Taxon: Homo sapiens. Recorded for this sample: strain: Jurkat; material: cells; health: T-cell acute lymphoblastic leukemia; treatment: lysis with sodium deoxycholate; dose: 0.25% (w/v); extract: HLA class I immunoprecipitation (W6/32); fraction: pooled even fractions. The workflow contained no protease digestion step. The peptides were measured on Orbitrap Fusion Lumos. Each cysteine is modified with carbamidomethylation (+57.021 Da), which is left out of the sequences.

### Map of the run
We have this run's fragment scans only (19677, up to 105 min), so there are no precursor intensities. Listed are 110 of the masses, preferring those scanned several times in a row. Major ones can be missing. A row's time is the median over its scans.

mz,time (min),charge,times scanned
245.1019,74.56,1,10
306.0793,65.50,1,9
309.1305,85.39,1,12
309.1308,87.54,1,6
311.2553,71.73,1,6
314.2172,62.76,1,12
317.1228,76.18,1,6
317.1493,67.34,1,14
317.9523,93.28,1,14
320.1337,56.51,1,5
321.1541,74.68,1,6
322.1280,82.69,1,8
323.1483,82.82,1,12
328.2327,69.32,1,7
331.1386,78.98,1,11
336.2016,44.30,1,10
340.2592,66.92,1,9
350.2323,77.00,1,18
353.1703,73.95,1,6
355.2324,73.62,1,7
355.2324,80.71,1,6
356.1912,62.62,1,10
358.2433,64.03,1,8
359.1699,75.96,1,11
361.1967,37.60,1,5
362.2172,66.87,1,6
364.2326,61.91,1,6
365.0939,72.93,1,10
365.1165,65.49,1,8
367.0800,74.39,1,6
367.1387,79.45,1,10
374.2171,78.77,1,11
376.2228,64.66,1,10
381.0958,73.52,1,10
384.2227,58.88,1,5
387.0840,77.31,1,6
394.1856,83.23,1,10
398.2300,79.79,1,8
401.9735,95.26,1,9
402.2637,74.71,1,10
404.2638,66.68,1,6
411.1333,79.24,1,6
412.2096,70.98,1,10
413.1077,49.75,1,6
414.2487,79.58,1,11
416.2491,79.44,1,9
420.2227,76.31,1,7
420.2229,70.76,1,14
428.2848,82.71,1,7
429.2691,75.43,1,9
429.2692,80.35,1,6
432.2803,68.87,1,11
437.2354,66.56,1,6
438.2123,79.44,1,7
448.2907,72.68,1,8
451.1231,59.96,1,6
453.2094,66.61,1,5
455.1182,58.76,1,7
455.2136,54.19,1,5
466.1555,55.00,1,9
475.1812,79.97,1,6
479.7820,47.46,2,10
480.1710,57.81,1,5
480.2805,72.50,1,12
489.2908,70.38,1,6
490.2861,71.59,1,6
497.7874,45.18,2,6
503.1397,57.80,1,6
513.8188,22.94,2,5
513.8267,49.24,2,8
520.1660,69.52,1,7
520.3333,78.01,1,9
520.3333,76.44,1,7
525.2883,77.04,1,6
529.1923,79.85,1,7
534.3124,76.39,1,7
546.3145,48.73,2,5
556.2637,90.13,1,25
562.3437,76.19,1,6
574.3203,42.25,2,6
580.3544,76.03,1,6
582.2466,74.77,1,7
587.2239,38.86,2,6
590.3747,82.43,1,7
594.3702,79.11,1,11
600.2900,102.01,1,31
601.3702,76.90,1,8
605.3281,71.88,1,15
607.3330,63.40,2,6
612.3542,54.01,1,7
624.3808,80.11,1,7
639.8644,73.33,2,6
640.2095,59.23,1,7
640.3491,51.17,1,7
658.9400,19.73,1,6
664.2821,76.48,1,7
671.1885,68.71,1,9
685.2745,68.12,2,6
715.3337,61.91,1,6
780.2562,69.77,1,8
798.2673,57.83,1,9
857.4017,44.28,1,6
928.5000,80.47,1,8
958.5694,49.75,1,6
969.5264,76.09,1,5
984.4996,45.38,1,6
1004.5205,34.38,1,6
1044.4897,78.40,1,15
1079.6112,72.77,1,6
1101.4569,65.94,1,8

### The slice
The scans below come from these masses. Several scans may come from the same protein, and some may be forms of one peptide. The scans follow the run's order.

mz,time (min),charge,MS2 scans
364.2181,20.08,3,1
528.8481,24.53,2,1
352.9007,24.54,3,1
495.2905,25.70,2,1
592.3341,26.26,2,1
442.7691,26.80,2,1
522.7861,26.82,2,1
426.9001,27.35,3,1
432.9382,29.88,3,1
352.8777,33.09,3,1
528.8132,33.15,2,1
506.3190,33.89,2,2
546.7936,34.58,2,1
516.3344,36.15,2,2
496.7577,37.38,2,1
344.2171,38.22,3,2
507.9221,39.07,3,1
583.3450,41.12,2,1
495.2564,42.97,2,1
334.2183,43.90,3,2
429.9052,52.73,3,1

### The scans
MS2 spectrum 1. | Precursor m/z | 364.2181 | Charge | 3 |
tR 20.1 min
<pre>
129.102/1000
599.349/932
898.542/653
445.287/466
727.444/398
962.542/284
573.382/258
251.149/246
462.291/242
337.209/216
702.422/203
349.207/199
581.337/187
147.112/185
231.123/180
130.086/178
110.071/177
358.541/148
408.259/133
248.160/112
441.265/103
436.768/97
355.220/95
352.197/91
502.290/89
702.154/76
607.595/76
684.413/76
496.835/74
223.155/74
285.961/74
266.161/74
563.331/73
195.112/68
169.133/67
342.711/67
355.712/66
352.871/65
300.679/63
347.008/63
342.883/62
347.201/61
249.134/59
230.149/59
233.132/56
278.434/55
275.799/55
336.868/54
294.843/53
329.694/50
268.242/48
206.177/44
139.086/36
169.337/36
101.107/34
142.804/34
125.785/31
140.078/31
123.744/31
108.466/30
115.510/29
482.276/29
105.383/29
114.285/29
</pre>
Matched peaks:
- y1, 147.112
- y4, 445.287
- y5, 573.382
- y6, 702.422
- y7++, 408.259
- y8, 962.542
- b3++, 195.112
- y1-H2O, 129.102
- y1-NH3, 130.086
- y6-H2O, 684.413
- y6-H2O++, 342.711
- y8-CH4SO, 898.542
- a1, 101.107
- precursor-CH4SO+++, 342.883
- precursor-NH3+++, 358.541
Candidate sequences:
* KM(ox)LEKARAK	99%

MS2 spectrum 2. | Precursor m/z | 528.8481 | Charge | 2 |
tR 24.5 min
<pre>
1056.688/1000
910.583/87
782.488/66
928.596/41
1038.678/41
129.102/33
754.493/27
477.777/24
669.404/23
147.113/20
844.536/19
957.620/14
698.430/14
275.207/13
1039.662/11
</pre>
Matched peaks:
- y1, 147.113
- y2, 275.207
- y7, 844.536
- y8, 957.620
- b6, 669.404
- b7, 782.488
- b8, 910.583
- y1-H2O, 129.102
- a7, 754.493
- precursor, 1056.688
Candidate sequences:
* VLARTQIKK	99%

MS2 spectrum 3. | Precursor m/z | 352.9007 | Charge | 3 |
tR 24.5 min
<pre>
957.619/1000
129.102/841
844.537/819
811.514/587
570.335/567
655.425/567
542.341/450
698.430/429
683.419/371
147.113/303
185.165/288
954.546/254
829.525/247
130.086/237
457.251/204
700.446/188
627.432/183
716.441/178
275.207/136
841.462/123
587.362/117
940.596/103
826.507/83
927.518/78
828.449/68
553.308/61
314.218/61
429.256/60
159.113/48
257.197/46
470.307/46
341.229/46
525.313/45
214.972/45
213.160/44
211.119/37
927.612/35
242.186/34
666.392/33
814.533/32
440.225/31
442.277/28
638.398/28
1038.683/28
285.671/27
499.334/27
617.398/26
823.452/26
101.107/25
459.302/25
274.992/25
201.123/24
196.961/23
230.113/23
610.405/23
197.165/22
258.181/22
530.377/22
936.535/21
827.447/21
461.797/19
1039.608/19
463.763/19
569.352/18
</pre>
The same neutral mass as scan 2, at another charge and at about the same time. The peaks in common include scan 2's y1, y2, y7 and y8.
Matched peaks:
- y1, 147.113
- y2, 275.207
- y5, 617.398
- y7, 844.537
- y8, 957.619
- b2, 213.160
- y1-H2O, 129.102
- y1-NH3, 130.086
- y2-H2O, 257.197
- y2-NH3, 258.181
- y8-NH3, 940.596
- y8-H2O++, 470.307
- a2, 185.165
- internal LAR, 341.229
- internal LART, 442.277
- internal ARTQ, 457.251
- imm(K), 101.107
Candidate sequences:
* VLARTQIKK	99%

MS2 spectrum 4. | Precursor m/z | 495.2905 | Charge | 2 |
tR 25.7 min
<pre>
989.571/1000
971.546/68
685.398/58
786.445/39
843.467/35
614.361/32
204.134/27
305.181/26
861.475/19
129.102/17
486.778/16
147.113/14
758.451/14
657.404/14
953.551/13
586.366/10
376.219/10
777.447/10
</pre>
Matched peaks:
- y1, 147.113
- y2, 204.134
- y3, 305.181
- y4, 376.219
- b6, 614.361
- b7, 685.398
- b8, 786.445
- b9, 843.467
- y1-H2O, 129.102
- a6, 586.366
- a7, 657.404
- a8, 758.451
- precursor-NH3++, 486.778
- precursor, 989.571
Candidate sequences:
* RLGSTVATGK	90%

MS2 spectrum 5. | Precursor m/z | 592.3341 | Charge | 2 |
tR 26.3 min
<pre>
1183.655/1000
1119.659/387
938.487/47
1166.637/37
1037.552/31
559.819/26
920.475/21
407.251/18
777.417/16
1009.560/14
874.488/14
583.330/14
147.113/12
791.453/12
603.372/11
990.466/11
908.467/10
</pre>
Matched peaks:
- y1, 147.113
- y7, 777.417
- b3, 407.251
- b5, 603.372
- b7, 791.453
- b8, 938.487
- b9, 1037.552
- b8-CH4SO, 874.488
- b8-H2O, 920.475
- a9, 1009.560
- precursor-H2O++, 583.330
- precursor, 1183.655
Candidate sequences:
* RIHPVSTM(ox)VK	90%

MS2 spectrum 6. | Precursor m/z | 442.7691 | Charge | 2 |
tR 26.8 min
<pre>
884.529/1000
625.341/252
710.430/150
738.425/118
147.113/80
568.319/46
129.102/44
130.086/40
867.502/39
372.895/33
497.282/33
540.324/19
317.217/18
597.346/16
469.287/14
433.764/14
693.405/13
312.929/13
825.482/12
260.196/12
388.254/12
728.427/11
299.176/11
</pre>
Matched peaks:
- y1, 147.113
- y2, 260.196
- y3, 317.217
- y4, 388.254
- y8, 728.427
- b5, 497.282
- b6, 568.319
- b7, 625.341
- b8, 738.425
- y1-H2O, 129.102
- y1-NH3, 130.086
- a5, 469.287
- a6, 540.324
- a7, 597.346
- a8, 710.430
- precursor-H2O++, 433.764
- precursor, 884.529
Candidate sequences:
* RSGPVAGIK	99%

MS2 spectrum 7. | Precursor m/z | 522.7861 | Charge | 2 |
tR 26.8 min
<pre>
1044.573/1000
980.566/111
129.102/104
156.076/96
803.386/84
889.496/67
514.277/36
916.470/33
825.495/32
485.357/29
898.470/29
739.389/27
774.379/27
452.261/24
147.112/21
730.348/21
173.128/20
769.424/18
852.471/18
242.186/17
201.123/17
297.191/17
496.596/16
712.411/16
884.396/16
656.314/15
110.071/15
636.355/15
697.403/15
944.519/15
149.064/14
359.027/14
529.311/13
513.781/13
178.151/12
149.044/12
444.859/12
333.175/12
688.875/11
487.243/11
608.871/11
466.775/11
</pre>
Matched peaks:
- y1, 156.076
- y4, 452.261
- y6, 656.314
- y7, 803.386
- y8, 916.470
- b2, 242.186
- b8, 889.496
- y7-CH4SO, 739.389
- y8-CH4SO, 852.471
- b5-CH4SO, 529.311
- b7-CH4SO, 697.403
- b8-CH4SO, 825.495
- precursor-H2O++, 513.781
- precursor-NH3++, 514.277
- imm(H), 110.071
Candidate sequences:
* KLFGM(ox)PAKH	95%
* KLFQQIMH	5%
Different peptides fit this precursor.

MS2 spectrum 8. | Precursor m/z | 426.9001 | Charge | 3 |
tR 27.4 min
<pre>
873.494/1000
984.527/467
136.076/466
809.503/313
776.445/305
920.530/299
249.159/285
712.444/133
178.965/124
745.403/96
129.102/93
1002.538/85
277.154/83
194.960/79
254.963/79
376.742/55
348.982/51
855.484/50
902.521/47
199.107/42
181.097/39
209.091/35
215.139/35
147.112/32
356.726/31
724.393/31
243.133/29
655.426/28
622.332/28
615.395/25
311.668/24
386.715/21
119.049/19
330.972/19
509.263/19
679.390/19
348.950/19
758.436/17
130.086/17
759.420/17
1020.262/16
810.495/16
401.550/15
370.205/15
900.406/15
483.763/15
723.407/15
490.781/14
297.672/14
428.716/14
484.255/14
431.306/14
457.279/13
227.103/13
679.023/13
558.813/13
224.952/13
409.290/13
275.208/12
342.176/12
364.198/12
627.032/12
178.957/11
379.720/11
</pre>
Matched peaks:
- y1, 147.112
- y2, 275.208
- y3, 431.306
- y5, 679.390
- y6, 776.445
- y7, 873.494
- y8, 1002.538
- b2, 277.154
- y1-H2O, 129.102
- y1-NH3, 130.086
- y5-CH4SO, 615.395
- y6-CH4SO, 712.444
- y6-H2O, 758.436
- y6-NH3, 759.420
- y6-H2O++, 379.720
- y7-H2O, 855.484
- y8-H2O, 984.527
- a2, 249.159
- internal PT-H2O, 181.097
- internal PT, 199.107
- internal EP-H2O, 209.091
- internal LE-CO, 215.139
- internal EP, 227.103
- internal LE, 243.133
- imm(Y), 136.076
Candidate sequences:
* YLEPPTM(ox)RKK	99%

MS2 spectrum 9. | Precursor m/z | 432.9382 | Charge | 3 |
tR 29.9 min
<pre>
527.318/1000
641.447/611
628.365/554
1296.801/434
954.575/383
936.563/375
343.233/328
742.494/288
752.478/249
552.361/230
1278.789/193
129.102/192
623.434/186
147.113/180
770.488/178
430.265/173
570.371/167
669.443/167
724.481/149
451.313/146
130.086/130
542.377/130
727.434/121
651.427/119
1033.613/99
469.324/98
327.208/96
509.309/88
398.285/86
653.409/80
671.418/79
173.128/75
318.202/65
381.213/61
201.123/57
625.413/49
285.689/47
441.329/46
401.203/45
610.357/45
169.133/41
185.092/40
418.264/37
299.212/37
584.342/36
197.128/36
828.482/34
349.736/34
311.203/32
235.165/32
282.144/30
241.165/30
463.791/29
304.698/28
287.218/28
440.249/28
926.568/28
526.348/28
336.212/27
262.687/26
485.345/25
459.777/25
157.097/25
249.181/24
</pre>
Matched peaks:
- y1, 147.113
- y3, 343.233
- y4, 430.265
- y5, 527.318
- y6, 628.365
- y7, 727.434
- y8, 828.482
- b3, 398.285
- b4, 469.324
- b4++, 235.165
- b5, 570.371
- b5++, 285.689
- b6, 669.443
- b7, 770.488
- b9, 954.575
- y1-H2O, 129.102
- y1-NH3, 130.086
- y5-H2O, 509.309
- y6-H2O, 610.357
- b4-H2O, 451.313
- b5-H2O, 552.361
- b6-H2O, 651.427
- b7-H2O, 752.478
- b9-H2O, 936.563
- b10-H2O, 1033.613
- a4, 441.329
- a5, 542.377
- a6, 641.447
- a7, 742.494
- precursor, 1296.801
- internal PS-CO, 157.097
- internal PV-CO, 169.133
- internal TV-CO, 173.128
- internal PS, 185.092
- internal PV, 197.128
- internal TV, 201.123
- internal PSP, 282.144
- internal PSPV, 381.213
Candidate sequences:
* RLKATVTPSPVK	99%

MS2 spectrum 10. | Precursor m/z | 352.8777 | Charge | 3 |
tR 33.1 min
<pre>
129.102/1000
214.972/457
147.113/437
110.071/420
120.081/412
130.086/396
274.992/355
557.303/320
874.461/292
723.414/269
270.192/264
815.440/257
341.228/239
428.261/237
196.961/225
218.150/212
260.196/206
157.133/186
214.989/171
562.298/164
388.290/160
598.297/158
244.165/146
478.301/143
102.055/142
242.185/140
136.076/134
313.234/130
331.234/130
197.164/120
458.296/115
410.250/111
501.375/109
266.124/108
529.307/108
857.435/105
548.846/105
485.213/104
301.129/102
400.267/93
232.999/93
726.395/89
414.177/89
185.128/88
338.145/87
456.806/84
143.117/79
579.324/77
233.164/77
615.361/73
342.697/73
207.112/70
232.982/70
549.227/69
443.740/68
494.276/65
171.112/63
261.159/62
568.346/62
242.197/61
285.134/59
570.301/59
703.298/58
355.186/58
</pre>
Matched peaks:
- y1, 147.113
- y2, 218.150
- y3, 331.234
- y4, 478.301
- y5, 615.361
- y7, 815.440
- b2, 242.185
- b5, 579.324
- b6, 726.395
- y1-H2O, 129.102
- y1-NH3, 130.086
- b5-NH3, 562.298
- b6-NH3++, 355.186
- internal AEH, 338.145
- internal EHF, 414.177
- internal AEHF, 485.213
- imm(E), 102.055
- imm(H), 110.071
- imm(F), 120.081
Candidate sequences:
* KLAEHFLAK	99%
Further peaks fit a co-eluting peptide: RIASELKLK [z=3] - y2 260.196, b2 270.192, b3 341.228, y3 388.290, b4 428.261, y4 501.375, b5 557.303

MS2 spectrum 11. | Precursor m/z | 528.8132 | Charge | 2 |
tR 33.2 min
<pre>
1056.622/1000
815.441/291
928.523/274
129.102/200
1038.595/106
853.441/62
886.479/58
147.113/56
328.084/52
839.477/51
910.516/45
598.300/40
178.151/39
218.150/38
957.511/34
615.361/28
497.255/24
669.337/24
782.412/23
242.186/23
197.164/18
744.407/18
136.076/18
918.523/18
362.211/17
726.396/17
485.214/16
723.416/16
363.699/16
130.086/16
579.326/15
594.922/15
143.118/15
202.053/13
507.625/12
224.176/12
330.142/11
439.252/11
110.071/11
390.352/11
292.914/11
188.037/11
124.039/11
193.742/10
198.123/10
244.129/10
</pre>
Same neutral mass as scan 10, in a different charge state and at about the same time. Shared peaks include scan 10's b2, b5, b6, y1, y2, y5 and y7.
Matched peaks:
- y1, 147.113
- y2, 218.150
- y5, 615.361
- y6, 744.407
- y7, 815.441
- y8, 928.523
- b2, 242.186
- b5, 579.326
- b6, 726.396
- b6++, 363.699
- b7, 839.477
- b8, 910.516
- y1-H2O, 129.102
- y1-NH3, 130.086
- b2-H2O, 224.176
- precursor, 1056.622
- internal AEHF, 485.214
- imm(H), 110.071
Candidate sequences:
* KLAEHFLAK	99%

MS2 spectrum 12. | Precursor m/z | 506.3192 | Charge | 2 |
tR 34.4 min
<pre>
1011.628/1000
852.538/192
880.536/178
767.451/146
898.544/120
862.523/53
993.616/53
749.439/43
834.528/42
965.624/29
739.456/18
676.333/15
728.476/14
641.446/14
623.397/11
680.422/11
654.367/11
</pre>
Matched peaks:
- y8, 898.544
- b5, 623.397
- b6, 680.422
- b7, 767.451
- b8, 880.536
- b7-H2O, 749.439
- b8-H2O, 862.523
- a7, 739.456
- a8, 852.538
- precursor, 1011.628
- internal PRKQGS, 654.367
Candidate sequences:
* LPRKQGSIL	99%

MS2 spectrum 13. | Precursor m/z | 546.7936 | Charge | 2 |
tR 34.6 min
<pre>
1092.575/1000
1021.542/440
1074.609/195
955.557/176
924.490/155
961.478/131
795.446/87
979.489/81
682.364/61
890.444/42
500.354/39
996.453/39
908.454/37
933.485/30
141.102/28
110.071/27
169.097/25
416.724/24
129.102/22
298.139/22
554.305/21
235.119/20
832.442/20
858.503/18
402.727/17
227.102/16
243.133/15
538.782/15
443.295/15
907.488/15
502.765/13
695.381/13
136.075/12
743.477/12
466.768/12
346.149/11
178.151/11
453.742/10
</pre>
Matched peaks:
- y4, 554.305
- y5, 682.364
- y6, 795.446
- y7, 924.490
- y8, 1021.542
- b2, 169.097
- b3, 298.139
- b6, 695.381
- b7, 832.442
- b7++, 416.724
- b8, 961.478
- y2-H2O, 243.133
- y7-H2O++, 453.742
- y8-NH3++, 502.765
- a2, 141.102
- a8, 933.485
- precursor, 1092.575
- imm(H), 110.071
Candidate sequences:
* APELQRHEL	99%
Further peaks fit a co-eluting peptide: HPDKDVRLL [z=2] - b2 235.119, y4 500.354, y6 743.477, y7 858.503, y8 955.557

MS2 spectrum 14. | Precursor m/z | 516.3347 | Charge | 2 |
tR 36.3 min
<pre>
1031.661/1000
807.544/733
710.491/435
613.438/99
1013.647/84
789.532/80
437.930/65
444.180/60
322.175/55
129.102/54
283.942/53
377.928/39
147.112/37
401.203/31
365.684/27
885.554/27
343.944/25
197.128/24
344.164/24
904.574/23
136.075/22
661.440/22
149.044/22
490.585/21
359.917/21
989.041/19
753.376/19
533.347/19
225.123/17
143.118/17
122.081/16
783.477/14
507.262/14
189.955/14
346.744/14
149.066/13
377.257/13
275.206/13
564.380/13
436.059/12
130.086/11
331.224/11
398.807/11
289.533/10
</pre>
Matched peaks:
- y1, 147.112
- y2, 275.206
- y5, 613.438
- y6, 710.491
- y7, 807.544
- b2, 225.123
- b3, 322.175
- b8, 885.554
- y1-H2O, 129.102
- y1-NH3, 130.086
- a2, 197.128
- precursor, 1031.661
- internal PPPIK, 533.347
- internal PPPIKK, 661.440
Candidate sequences:
* (pyro)-QLPPPIKKK	99%

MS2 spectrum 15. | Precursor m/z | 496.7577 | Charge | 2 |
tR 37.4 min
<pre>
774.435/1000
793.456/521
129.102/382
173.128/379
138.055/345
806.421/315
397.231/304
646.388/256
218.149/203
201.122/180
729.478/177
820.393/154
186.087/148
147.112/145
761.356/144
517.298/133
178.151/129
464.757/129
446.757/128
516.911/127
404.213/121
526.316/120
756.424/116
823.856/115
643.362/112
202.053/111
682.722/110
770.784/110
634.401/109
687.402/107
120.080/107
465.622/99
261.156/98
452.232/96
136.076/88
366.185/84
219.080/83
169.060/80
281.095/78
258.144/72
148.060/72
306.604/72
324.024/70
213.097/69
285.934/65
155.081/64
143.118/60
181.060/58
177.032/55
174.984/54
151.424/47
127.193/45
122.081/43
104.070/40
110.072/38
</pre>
Matched peaks:
- y1, 147.112
- y2, 218.149
- y4, 404.213
- y5, 517.298
- y7, 687.402
- y8, 774.435
- b2, 219.080
- y1-H2O, 129.102
- y2-NH3, 201.122
- y8-H2O, 756.424
- y9-H2O++, 452.232
- b2-CH4SO, 155.081
- precursor-CH4SO++, 464.757
- internal SGL, 258.144
Candidate sequences:
* AM(ox)SGLIADAK	99%

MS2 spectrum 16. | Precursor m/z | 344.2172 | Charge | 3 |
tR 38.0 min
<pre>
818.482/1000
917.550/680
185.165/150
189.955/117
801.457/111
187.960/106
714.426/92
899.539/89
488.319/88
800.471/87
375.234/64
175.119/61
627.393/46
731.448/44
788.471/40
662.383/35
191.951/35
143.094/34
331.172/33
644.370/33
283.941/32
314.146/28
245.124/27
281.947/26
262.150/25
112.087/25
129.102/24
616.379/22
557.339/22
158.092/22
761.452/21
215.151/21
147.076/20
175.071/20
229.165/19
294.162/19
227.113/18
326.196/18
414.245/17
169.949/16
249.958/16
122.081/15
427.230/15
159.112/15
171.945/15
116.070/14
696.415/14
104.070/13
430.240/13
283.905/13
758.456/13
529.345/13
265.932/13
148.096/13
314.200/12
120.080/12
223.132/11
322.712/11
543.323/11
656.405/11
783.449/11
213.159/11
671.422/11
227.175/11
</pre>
Matched peaks:
- y1, 175.119
- y2, 262.150
- y3, 375.234
- y4, 488.319
- y5++, 322.712
- y6, 731.448
- y7, 818.482
- y8, 917.550
- b2, 213.159
- b5, 543.323
- b6, 656.405
- y1-NH3, 158.092
- y2-NH3, 245.124
- y5-NH3, 627.393
- y5-NH3++, 314.200
- y6-NH3, 714.426
- y7-H2O, 800.471
- y7-NH3, 801.457
- y8-H2O, 899.539
- a2, 185.165
- internal SS-CO, 147.076
- internal SS, 175.071
- internal IL, 227.175
- internal SSR, 331.172
- internal VSSR, 430.240
- imm(R-NH3), 112.087
Candidate sequences:
* LVSSRILSR	99%

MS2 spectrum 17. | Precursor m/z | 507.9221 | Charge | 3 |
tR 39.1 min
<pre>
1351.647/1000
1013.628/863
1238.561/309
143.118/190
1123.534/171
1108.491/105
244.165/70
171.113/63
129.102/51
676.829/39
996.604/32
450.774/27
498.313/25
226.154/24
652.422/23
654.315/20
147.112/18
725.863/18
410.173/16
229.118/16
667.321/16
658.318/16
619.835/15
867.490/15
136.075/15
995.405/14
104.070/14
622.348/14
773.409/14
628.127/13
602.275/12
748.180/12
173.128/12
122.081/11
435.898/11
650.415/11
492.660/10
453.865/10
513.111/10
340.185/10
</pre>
Matched peaks:
- y1, 147.112
- y2, 244.165
- y9, 1123.534
- y10, 1238.561
- y11, 1351.647
- y12++, 725.863
- b2, 171.113
- y1-H2O, 129.102
- y2-H2O, 226.154
- y11-H2O++, 667.321
- a2, 143.118
- internal LD, 229.118
- imm(Y), 136.075
Candidate sequences:
* AVLDYENRESTPK	95%

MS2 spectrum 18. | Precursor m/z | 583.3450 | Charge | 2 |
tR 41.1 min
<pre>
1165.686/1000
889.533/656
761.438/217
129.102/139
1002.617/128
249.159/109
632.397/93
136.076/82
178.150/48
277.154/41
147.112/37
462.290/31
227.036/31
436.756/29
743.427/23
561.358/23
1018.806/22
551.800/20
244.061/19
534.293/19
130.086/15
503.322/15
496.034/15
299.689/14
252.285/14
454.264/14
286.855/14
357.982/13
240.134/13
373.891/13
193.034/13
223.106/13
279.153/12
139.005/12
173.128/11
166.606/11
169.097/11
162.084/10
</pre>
Matched peaks:
- y1, 147.112
- y4, 462.290
- y5, 561.358
- y6, 632.397
- y7, 761.438
- y8, 889.533
- y9, 1002.617
- b2, 277.154
- b4, 534.293
- y1-H2O, 129.102
- y1-NH3, 130.086
- y7-H2O, 743.427
- y8-NH3++, 436.756
- a2, 249.159
- precursor, 1165.686
- imm(Y), 136.076
Candidate sequences:
* YLKEAVTTLK	99%

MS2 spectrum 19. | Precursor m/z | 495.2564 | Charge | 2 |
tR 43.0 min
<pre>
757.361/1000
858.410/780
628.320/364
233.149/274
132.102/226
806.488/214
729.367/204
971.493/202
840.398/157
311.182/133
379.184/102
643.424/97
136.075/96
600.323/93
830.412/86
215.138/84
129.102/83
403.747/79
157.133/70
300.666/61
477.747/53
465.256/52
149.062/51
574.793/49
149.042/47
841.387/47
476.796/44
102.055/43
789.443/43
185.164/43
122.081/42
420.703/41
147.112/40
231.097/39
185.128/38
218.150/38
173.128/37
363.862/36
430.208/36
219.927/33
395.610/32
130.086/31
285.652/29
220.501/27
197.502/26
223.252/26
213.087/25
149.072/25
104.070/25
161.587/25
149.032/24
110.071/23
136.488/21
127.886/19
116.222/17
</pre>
Matched peaks:
- y1, 132.102
- y2, 233.149
- b3, 311.182
- b5, 465.256
- b6, 628.320
- b7, 757.361
- b7++, 379.184
- b8, 858.410
- y2-H2O, 215.138
- b8-H2O, 840.398
- b8-NH3, 841.387
- b8-H2O++, 420.703
- a6, 600.323
- a7, 729.367
- a8, 830.412
- internal ET-H2O, 213.087
- internal ET, 231.097
- imm(E), 102.055
- imm(Y), 136.075
Candidate sequences:
* GPRPGYETL	90%

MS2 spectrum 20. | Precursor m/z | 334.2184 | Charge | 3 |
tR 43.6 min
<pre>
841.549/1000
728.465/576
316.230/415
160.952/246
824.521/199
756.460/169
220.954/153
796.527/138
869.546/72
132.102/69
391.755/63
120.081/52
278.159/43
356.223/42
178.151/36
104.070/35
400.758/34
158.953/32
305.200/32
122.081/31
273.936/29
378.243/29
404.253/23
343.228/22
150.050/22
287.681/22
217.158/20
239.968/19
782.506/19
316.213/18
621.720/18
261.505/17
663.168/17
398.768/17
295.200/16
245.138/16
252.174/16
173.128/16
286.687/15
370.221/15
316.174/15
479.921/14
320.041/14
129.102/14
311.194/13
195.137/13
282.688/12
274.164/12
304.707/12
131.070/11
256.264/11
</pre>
Matched peaks:
- y1, 132.102
- b3, 343.228
- b7, 756.460
- b8, 869.546
- b5-NH3++, 278.159
- b7-NH3++, 370.221
- a7, 728.465
- a8, 841.549
Candidate sequences:
* KTIQTIALI	30%
* KTLTKIPSL	25%
* something unlisted	45%
Different peptides fit this precursor.

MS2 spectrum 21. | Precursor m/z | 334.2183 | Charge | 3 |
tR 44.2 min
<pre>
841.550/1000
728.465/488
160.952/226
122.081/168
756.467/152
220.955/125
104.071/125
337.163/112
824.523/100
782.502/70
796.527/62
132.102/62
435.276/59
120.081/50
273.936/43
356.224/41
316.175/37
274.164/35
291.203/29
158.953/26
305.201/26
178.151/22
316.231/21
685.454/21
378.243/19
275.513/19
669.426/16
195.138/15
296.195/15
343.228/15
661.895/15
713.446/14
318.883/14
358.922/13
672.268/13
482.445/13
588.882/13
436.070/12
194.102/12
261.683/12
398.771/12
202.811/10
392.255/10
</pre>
Matched peaks:
- y1, 132.102
- b3, 343.228
- b7, 756.467
- b8++, 435.276
- a7, 728.465
Candidate sequences:
* KTIQTIALI	30%
* KTLTKIPSL	30%
* RPRKAFLL	20%
* something unlisted	20%
Different peptides fit this precursor.

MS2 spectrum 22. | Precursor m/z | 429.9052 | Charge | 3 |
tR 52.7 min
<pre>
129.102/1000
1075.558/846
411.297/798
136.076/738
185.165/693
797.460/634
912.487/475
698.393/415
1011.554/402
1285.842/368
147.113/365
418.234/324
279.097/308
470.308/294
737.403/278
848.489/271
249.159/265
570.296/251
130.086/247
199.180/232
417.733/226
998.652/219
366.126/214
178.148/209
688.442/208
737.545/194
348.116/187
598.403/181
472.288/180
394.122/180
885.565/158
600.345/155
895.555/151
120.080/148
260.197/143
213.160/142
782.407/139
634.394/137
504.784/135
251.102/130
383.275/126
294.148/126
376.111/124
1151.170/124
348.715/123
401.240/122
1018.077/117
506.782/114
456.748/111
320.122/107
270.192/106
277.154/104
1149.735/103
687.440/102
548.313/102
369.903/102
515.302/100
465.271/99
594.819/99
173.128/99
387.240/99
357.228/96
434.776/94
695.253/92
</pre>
Matched peaks:
- y1, 147.113
- y2, 294.148
- y4, 570.296
- y5, 698.393
- y6, 797.460
- y7, 912.487
- y7++, 456.748
- y8, 1075.558
- y9++, 594.819
- b2, 213.160
- y1-H2O, 129.102
- y1-NH3, 130.086
- y5-CH4SO, 634.394
- y7-CH4SO, 848.489
- y8-CH4SO, 1011.554
- a2, 185.165
- imm(Y), 136.076
Candidate sequences:
* VIYDVKYLM(ox)K	99%

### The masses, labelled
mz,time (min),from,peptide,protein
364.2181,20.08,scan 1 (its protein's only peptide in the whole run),KM(ox)LEKARAK,UBR5 (rests on one peptide)
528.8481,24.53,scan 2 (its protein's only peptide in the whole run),VLARTQIKK,CD7 (rests on one peptide)
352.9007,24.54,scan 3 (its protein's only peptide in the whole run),VLARTQIKK,CD7 (rests on one peptide)
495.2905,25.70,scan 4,RLGSTVATGK,UTP4
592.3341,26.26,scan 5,RIHPVSTM(ox)VK,LDHB
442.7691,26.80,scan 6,RSGPVAGIK,UTRN
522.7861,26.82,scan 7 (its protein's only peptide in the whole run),KLFGM(ox)PAKH,SLC4A7 (or a close relative) (rests on one peptide)
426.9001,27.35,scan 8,YLEPPTM(ox)RKK,GOLPH3L
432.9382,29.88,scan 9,RLKATVTPSPVK,NUCKS1
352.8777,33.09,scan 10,KLAEHFLAK,SRGAP2C
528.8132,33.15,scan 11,KLAEHFLAK,SRGAP2C
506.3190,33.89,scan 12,LPRKQGSIL,DHX36
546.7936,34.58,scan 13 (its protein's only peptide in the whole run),APELQRHEL,DDX51 (rests on one peptide)
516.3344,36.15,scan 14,(pyro)-QLPPPIKKK,UTP4
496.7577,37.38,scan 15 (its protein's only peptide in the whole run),AM(ox)SGLIADAK,PSMA5 (rests on one peptide)
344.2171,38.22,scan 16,LVSSRILSR,NCAPG
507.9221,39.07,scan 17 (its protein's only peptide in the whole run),AVLDYENRESTPK,GID8 (rests on one peptide)
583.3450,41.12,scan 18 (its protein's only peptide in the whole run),YLKEAVTTLK,LRPPRC (rests on one peptide)
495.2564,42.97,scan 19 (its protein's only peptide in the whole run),GPRPGYETL,NKG7 (rests on one peptide)
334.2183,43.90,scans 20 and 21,KTIQTIALI (only a guess),-
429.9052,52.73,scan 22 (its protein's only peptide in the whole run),VIYDVKYLM(ox)K,CNOT7 (rests on one peptide)

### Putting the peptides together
- Scans 4 and 14: 2 peptides of U3 small nucleolar RNA-associated protein 4 homolog (UTP4, Q969X6). These scans cover residues 359-368 and 674-682 of its 686 residues.